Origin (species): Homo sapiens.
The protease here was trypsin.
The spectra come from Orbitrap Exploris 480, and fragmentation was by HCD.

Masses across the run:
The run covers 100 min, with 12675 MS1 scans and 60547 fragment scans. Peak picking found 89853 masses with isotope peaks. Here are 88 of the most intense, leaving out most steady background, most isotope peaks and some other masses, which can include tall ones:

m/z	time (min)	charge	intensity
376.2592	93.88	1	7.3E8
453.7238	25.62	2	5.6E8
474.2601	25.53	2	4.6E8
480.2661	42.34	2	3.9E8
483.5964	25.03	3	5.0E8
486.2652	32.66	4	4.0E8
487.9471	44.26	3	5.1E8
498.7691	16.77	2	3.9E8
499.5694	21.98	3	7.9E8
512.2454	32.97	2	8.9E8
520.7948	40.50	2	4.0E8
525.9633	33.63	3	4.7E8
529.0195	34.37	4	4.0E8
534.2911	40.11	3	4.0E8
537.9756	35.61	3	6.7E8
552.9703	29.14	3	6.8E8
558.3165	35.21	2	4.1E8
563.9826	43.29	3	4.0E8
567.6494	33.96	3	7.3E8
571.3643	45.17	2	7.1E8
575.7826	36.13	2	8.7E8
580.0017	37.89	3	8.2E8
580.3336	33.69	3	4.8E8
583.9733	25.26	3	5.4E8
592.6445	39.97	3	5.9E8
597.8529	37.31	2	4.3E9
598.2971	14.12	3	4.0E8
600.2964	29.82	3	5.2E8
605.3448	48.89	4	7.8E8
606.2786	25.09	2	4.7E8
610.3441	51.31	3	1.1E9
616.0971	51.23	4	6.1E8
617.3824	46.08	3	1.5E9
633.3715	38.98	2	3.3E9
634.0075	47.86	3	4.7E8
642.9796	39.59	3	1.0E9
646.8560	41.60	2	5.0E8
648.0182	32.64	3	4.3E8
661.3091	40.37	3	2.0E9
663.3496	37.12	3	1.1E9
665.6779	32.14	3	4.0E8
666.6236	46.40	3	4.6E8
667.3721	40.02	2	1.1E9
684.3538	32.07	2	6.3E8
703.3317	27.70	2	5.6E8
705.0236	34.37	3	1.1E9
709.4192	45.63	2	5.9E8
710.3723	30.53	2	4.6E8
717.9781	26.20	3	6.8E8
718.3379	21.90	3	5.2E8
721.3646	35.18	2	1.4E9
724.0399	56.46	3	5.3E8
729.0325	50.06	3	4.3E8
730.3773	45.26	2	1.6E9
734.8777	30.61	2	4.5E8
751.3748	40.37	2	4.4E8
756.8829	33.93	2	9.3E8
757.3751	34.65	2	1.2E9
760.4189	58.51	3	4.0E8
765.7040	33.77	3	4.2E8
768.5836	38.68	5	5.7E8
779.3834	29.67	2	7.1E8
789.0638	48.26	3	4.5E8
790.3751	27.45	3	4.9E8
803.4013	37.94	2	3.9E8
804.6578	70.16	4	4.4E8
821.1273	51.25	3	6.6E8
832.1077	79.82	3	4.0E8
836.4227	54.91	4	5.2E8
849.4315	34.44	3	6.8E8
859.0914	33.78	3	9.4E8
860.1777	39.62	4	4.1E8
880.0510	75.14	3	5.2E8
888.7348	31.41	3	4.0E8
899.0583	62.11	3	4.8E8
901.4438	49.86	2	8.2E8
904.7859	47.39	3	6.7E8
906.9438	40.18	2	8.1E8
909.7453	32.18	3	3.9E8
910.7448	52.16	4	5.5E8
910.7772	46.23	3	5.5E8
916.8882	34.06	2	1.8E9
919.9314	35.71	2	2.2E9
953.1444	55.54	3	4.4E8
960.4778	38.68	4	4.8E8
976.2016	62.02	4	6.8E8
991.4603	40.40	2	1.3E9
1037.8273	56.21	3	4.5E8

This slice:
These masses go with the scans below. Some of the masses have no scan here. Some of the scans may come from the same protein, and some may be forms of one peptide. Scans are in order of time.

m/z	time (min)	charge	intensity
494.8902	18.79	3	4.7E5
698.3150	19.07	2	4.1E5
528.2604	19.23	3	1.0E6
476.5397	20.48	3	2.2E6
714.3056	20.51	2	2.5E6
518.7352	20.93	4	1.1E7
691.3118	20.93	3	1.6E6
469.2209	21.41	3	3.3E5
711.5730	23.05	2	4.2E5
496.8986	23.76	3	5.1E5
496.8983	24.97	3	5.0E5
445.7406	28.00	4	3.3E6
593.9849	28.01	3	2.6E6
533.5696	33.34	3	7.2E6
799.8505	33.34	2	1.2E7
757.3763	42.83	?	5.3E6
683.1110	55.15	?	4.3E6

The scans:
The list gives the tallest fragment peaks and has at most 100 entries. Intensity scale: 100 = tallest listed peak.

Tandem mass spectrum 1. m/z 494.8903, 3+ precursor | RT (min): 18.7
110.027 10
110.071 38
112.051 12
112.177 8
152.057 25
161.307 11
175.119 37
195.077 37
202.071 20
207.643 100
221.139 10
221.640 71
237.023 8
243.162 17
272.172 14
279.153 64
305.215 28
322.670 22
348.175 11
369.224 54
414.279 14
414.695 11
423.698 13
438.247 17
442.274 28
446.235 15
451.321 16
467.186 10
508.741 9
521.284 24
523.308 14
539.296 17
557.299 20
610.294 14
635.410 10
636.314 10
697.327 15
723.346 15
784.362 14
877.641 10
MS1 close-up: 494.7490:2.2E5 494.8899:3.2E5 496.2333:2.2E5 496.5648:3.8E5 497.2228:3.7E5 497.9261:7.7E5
Peptide: [+304.2071]-HDSSDTS[+79.9663]PPR
P(correct): 98%
Close rivals: -
Protein: BUD13 homolog (BUD13, Q9BRD0)
Peak labels: 175.12 is y1 | 272.17 is y2 | 369.22 is y3 | 442.27 is b1 | 221.64 is b1++ | 557.30 is b2 | 279.15 is b2++ | 322.67 is b3++ | 423.70 is b5++ | 438.25 is y4-H3PO4 | 414.70 is b5-H2O++ | 414.28 is a1 | 110.07 is H immonium | 305.22 is cleaved tag

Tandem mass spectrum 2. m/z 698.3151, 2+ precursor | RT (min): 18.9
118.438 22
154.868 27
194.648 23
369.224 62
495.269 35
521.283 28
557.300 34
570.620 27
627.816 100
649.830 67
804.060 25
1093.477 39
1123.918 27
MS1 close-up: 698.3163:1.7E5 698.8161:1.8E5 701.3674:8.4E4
Peptide: [+304.2071]-HDSDTS[+79.9663]PPR
P(correct): 40%
Close rivals: [+304.2071]-HDS[+79.9663]DTSPPR (10%)
The peaks do not settle the modification site.
Protein: BUD13 homolog (BUD13, Q9BRD0), if the peptide is right
Peak labels (first sequence): 369.22 is y3 | 557.30 is b2

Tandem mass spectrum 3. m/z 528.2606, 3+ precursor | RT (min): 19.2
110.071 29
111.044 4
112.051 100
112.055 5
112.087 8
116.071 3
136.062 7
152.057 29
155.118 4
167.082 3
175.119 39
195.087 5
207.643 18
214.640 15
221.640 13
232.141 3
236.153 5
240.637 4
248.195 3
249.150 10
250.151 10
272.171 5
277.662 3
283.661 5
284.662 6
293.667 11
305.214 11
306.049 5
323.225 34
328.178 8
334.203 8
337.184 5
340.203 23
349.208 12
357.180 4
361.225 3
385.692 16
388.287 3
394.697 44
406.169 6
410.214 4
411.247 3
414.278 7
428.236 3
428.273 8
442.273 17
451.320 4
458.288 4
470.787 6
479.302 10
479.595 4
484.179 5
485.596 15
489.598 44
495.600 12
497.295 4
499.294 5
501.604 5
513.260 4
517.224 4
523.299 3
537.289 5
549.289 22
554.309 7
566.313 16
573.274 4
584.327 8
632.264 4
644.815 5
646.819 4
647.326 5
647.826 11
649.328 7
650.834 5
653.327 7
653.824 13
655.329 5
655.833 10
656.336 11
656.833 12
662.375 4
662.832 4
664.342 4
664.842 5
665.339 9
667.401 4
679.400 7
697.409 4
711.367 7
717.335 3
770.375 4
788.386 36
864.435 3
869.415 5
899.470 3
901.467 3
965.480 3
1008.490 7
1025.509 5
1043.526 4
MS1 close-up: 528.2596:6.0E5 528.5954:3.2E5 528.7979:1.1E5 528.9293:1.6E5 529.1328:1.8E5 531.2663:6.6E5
Peptide: [+304.2071]-HGSSDISS[+79.9663]PRR
P(correct): 98%
Close rivals: -
Protein: BUD13 homolog (BUD13, Q9BRD0)
Peak labels: 175.12 is y1 | 428.27 is y3 | 214.64 is y3++ | 442.27 is b1 | 221.64 is b1++ | 499.29 is b2 | 250.15 is b2++ | 293.67 is b3++ | 337.18 is b4++ | 788.39 is b5 | 394.70 is b5++ | 901.47 is b6 | 411.25 is y3-NH3 | 497.30 is y4-H3PO4 | 249.15 is y4-H3PO4++ | 584.33 is y5-H3PO4 | 697.41 is y6-H3PO4 | 349.21 is y6-H3PO4++ | 899.47 is y8-H3PO4 | 1043.53 is y10-H3PO4 | 284.66 is b3-H2O++ | 328.18 is b4-H2O++ | 770.38 is b5-H2O | 385.69 is b5-H2O++ | 414.28 is a1 | 495.60 is parent-H3PO4+++ | 110.07 is H immonium | 112.09 is R-NH3 immonium | 305.21 is cleaved tag

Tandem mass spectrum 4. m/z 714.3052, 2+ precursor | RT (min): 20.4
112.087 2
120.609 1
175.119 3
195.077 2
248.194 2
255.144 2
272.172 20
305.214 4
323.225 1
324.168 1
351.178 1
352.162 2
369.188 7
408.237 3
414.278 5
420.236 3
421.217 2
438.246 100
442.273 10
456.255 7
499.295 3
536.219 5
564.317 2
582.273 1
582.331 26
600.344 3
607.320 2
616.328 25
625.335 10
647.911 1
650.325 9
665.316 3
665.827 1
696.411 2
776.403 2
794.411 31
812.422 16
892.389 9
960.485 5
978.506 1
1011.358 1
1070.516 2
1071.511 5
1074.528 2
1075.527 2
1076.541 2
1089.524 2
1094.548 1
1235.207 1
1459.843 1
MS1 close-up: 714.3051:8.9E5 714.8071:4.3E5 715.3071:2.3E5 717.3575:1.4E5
Peptide: [+304.2071]-HGT[+79.9663]PDPS[+79.9663]PR
P(correct): 99%
Close rivals: -
Protein: BUD13 homolog (BUD13, Q9BRD0)
Peak labels: 175.12 is y1 | 272.17 is y2 | 536.22 is y4 | 442.27 is b1 | 499.30 is b2 | 892.39 is b5 | 255.14 is y2-NH3 | 438.25 is y4-H3PO4 | 650.33 is y6-H3PO4 | 582.33 is b3-H3PO4 | 794.41 is b5-H3PO4 | 414.28 is a1 | 665.32 is parent-H3PO4++ | 112.09 is R-NH3 immonium | 305.21 is cleaved tag

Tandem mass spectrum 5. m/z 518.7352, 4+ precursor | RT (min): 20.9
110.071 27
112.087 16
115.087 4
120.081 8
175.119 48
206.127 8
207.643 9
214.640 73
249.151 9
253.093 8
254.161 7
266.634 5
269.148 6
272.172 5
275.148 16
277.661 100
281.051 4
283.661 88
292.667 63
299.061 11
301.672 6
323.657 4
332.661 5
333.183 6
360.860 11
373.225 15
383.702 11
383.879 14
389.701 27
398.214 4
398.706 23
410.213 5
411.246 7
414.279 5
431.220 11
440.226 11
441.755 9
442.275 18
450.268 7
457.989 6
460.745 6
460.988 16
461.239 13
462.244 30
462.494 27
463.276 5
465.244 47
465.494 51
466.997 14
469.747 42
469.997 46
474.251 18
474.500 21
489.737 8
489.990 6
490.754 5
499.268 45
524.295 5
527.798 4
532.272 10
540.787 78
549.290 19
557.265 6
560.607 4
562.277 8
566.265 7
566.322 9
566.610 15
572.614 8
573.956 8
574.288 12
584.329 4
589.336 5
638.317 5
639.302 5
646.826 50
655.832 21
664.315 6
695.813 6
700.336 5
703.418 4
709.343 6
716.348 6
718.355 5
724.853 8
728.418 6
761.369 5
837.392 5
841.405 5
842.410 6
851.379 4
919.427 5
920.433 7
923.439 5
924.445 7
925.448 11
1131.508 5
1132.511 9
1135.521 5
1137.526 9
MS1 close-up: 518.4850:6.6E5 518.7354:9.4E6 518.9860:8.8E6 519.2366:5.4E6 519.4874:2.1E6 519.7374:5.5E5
Peptide: [+304.2071]-HFRHDT[+79.9663]PDSS[+79.9663]PRR
P(correct): 98%
Close rivals: -
Protein: BUD13 homolog (BUD13, Q9BRD0)
Peak labels: 175.12 is y1 | 214.64 is y3++ | 442.28 is b1 | 589.34 is b2 | 373.23 is b3++ | 249.15 is b3+++ | 441.76 is b4++ | 499.27 is b5++ | 333.18 is b5+++ | 695.81 is b8++ | 411.25 is y3-NH3 | 206.13 is y3-NH3++ | 584.33 is y5-H3PO4 | 292.67 is y5-H3PO4++ | 398.71 is y7-H3PO4++ | 728.42 is b3-NH3 | 490.75 is b5-NH3++ | 540.79 is b6-H3PO4++ | 646.83 is b8-H3PO4++ | 414.28 is a1 | 110.07 is H immonium | 112.09 is R-NH3 immonium | 120.08 is F immonium

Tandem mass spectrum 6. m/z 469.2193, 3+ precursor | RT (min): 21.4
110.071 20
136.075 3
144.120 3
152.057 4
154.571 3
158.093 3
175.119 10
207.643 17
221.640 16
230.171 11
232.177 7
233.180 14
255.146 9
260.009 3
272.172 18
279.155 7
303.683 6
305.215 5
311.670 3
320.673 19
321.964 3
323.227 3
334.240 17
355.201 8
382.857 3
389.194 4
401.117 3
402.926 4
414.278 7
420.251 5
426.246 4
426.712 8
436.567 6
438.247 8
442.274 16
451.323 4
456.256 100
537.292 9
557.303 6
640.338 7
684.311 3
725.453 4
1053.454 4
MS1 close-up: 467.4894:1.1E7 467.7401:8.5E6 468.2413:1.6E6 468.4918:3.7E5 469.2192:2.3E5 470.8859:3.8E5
Peptide: [+304.2071]-HDT[+79.9663]PDPSPR
P(correct): 99%
Close rivals: -
Protein: BUD13 homolog (BUD13, Q9BRD0)
Peak labels: 175.12 is y1 | 272.17 is y2 | 456.26 is y4 | 442.27 is b1 | 221.64 is b1++ | 557.30 is b2 | 279.16 is b2++ | 158.09 is y1-NH3 | 255.15 is y2-NH3 | 438.25 is y4-H2O | 640.34 is b3-H3PO4 | 320.67 is b3-H3PO4++ | 426.71 is b5-H3PO4++ | 414.28 is a1 | 110.07 is H immonium | 305.22 is cleaved tag

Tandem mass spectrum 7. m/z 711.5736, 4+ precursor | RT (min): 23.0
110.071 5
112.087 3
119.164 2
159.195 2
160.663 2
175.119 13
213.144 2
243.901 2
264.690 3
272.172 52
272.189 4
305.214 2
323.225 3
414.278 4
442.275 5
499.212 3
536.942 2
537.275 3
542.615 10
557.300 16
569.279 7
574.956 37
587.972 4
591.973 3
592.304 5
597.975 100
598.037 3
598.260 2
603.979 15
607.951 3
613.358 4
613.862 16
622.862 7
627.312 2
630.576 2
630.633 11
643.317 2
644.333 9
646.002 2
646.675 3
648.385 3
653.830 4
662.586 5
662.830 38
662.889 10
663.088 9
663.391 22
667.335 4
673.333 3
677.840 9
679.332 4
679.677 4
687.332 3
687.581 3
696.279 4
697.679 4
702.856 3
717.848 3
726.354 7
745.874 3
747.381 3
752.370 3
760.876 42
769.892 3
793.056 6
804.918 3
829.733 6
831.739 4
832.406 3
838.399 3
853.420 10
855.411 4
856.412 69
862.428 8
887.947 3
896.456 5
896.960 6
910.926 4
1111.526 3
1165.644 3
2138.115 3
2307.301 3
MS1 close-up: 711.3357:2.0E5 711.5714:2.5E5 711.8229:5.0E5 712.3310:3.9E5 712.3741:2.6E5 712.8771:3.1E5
Peptide: [+304.2071]-HDSPDPS[+79.9663]PPRRPQHNSSGAS[+79.9663]PR
P(correct): 60%
Close rivals: [+304.2071]-HDSPDPSPPRRPQHNS[+79.9663]SGAS[+79.9663]PR (10%); [+304.2071]-HDSPDPSPPRRPQHNSS[+79.9663]GAS[+79.9663]PR (5%)
The peaks do not settle the modification site.
Protein: BUD13 homolog (BUD13, Q9BRD0), if the peptide is right
Peak labels (first sequence): 175.12 is y1 | 272.17 is y2 | 442.28 is b1 | 557.30 is b2 | 644.33 is b3 | 856.41 is b5 | 643.32 is y7-H3PO4 | 838.40 is b5-H2O | 414.28 is a1 | 110.07 is H immonium | 112.09 is R-NH3 immonium | 305.21 is cleaved tag

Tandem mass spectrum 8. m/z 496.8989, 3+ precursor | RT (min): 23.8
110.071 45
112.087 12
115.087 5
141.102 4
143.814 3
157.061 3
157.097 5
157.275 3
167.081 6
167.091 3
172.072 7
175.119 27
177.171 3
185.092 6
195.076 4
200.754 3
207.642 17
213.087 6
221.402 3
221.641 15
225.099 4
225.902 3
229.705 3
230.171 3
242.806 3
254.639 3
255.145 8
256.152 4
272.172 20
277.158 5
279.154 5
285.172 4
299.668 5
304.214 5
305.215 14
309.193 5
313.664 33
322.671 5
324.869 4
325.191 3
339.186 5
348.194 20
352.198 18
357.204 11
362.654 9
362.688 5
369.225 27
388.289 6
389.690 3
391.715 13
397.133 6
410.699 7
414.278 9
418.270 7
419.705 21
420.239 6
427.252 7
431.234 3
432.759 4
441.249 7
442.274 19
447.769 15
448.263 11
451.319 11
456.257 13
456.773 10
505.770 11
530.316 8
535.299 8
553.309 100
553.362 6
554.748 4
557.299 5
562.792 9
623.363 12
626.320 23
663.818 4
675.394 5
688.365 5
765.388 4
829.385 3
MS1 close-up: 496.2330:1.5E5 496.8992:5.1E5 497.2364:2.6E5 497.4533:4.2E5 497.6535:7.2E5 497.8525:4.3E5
Peptide: [+304.2071]-HDS[+79.9663]PDPSPPR
P(correct): 99%
Close rivals: -
Protein: BUD13 homolog (BUD13, Q9BRD0)
Peak labels: 175.12 is y1 | 272.17 is y2 | 369.23 is y3 | 456.26 is y4 | 553.31 is y5 | 277.16 is y5++ | 765.39 is y7 | 442.27 is b1 | 221.64 is b1++ | 557.30 is b2 | 279.15 is b2++ | 362.65 is b3++ | 255.15 is y2-NH3 | 352.20 is y3-NH3 | 535.30 is y5-H2O | 626.32 is b3-H3PO4 | 313.66 is b3-H3PO4++ | 419.71 is b5-H3PO4++ | 414.28 is a1 | 157.10 is int PS-CO | 167.08 is int PS-H2O | 185.09 is int PS | 213.09 is int PD | 110.07 is H immonium | 112.09 is R-NH3 immonium | 305.22 is cleaved tag

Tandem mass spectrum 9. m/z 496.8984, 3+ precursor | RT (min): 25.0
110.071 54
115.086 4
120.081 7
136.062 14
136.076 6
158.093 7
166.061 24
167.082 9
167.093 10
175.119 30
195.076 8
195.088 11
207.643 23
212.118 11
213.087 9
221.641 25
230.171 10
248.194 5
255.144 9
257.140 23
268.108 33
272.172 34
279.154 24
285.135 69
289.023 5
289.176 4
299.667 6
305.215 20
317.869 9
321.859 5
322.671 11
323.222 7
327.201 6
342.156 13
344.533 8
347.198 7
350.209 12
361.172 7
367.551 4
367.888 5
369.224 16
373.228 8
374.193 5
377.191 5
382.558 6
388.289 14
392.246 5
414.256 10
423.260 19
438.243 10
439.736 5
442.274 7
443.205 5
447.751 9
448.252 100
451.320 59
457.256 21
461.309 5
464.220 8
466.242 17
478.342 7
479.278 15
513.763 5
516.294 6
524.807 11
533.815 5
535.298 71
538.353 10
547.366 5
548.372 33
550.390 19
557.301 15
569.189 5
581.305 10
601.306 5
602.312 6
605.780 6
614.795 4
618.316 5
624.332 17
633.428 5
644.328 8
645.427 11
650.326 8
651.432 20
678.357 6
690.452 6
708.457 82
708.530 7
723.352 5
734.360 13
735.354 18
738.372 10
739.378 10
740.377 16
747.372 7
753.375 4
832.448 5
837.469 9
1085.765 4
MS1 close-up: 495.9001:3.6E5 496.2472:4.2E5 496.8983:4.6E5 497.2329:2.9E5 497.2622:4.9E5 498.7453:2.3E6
The same precursor as scan 8. A modification may sit on another residue here, which would move the fragments between the two sites. Shared peaks include scan 8's b1, b1++, b2, b2++, y1, y2 and y3.
Peptide: [+304.2071]-HDSPDPS[+79.9663]PPR
P(correct): 99%
Close rivals: -
Protein: BUD13 homolog (BUD13, Q9BRD0)
Peak labels: 175.12 is y1 | 272.17 is y2 | 369.22 is y3 | 442.27 is b1 | 221.64 is b1++ | 557.30 is b2 | 279.15 is b2++ | 644.33 is b3 | 322.67 is b3++ | 158.09 is y1-NH3 | 255.14 is y2-NH3 | 438.24 is y4-H3PO4 | 535.30 is y5-H3PO4 | 650.33 is y6-H3PO4 | 747.37 is y7-H3PO4 | 374.19 is y7-H3PO4++ | 110.07 is H immonium | 305.22 is cleaved tag

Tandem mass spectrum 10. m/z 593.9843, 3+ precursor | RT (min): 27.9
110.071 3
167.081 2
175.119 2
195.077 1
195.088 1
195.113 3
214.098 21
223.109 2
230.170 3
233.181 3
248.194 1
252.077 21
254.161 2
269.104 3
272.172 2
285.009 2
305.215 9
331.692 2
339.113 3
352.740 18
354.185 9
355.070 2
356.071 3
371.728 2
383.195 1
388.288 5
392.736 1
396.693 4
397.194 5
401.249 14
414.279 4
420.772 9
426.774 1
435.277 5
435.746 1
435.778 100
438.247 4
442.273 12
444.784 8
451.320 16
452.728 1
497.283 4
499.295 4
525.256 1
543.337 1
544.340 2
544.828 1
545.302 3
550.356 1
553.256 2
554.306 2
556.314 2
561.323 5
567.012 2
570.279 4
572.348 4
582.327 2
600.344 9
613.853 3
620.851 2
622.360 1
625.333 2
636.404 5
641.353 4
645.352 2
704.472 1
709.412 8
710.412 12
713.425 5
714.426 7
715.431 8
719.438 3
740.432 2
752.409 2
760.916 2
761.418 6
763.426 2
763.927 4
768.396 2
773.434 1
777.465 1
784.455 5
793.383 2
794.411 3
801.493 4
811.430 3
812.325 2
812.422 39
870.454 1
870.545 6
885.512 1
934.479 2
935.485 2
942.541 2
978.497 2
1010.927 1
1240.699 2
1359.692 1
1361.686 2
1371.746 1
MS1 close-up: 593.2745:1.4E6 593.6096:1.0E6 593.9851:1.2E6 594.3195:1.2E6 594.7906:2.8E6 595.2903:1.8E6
Peptide: [+304.2071]-HGTPDPS[+79.9663]PRK[+304.2071]
P(correct): 95%
Close rivals: -
Protein: BUD13 homolog (BUD13, Q9BRD0)
Peak labels: 451.32 is y1 | 704.47 is y3 | 352.74 is y3++ | 442.27 is b1 | 499.30 is b2 | 600.34 is b3 | 812.42 is b5 | 870.55 is y5-H3PO4 | 435.78 is y5-H3PO4++ | 1240.70 is y9-H3PO4 | 620.85 is y9-H3PO4++ | 582.33 is b3-H2O | 794.41 is b5-H2O | 978.50 is b7-H3PO4 | 414.28 is a1 | 572.35 is a3 | 561.32 is parent-H3PO4+++ | 254.16 is int PR | 110.07 is H immonium | 305.22 is cleaved tag

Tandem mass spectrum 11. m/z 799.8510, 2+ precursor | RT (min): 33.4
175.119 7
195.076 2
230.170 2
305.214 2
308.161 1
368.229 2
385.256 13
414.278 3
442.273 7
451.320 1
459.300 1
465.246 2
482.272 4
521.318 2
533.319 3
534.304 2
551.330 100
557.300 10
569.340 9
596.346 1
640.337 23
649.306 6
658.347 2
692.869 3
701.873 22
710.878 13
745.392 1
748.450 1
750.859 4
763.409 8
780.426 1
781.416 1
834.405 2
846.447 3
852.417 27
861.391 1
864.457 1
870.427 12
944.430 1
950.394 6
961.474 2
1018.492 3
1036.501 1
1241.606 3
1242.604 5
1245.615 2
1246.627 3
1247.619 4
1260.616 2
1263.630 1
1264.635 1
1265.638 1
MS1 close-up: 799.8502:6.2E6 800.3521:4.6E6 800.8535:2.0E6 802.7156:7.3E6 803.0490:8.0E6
Peptide: [+304.2071]-HDT[+79.9663]PDPS[+79.9663]PLR
P(correct): 99%
Close rivals: -
Protein: BUD13 homolog (BUD13, Q9BRD0)
Peak labels: 175.12 is y1 | 385.26 is y3 | 649.31 is y5 | 861.39 is y7 | 442.27 is b1 | 557.30 is b2 | 950.39 is b5 | 368.23 is y3-NH3 | 551.33 is y5-H3PO4 | 763.41 is y7-H3PO4 | 944.43 is y8-H3PO4 | 640.34 is b3-H3PO4 | 852.42 is b5-H3PO4 | 414.28 is a1 | 750.86 is parent-H3PO4++ | 305.21 is cleaved tag

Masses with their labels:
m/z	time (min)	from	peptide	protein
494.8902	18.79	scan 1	[+304.2071]-HDSSDTS[+79.9663]PPR	BUD13
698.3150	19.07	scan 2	[+304.2071]-HDSDTS[+79.9663]PPR (only a guess)	BUD13, if the peptide is right
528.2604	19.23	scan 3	[+304.2071]-HGSSDISS[+79.9663]PRR	BUD13
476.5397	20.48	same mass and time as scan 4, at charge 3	[+304.2071]-HGT[+79.9663]PDPS[+79.9663]PR	BUD13
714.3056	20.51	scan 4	[+304.2071]-HGT[+79.9663]PDPS[+79.9663]PR	BUD13
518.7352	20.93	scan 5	[+304.2071]-HFRHDT[+79.9663]PDSS[+79.9663]PRR	BUD13
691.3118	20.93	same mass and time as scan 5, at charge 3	[+304.2071]-HFRHDT[+79.9663]PDSS[+79.9663]PRR	BUD13
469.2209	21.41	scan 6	[+304.2071]-HDT[+79.9663]PDPSPR	BUD13
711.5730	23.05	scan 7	[+304.2071]-HDSPDPS[+79.9663]PPRRPQHNSSGAS[+79.9663]PR (uncertain)	BUD13, if the peptide is right
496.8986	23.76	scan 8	[+304.2071]-HDS[+79.9663]PDPSPPR	BUD13
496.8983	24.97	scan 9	[+304.2071]-HDSPDPS[+79.9663]PPR	BUD13
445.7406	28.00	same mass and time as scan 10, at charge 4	[+304.2071]-HGTPDPS[+79.9663]PRK[+304.2071]	BUD13
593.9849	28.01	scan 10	[+304.2071]-HGTPDPS[+79.9663]PRK[+304.2071]	BUD13
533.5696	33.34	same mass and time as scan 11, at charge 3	[+304.2071]-HDT[+79.9663]PDPS[+79.9663]PLR	BUD13
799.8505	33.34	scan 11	[+304.2071]-HDT[+79.9663]PDPS[+79.9663]PLR	BUD13
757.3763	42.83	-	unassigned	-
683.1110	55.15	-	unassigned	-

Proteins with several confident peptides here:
- Scans 1, 3, 4, 5, 6, 8, 9, 10 and 11: 8 peptides of BUD13 homolog (BUD13, Q9BRD0). These scans cover residues 118-130, 133-142, 145-153, 157-166, 182-191, 195-204 and 233-243 of its 619 residues. Scans 2 and 7 may belong here too.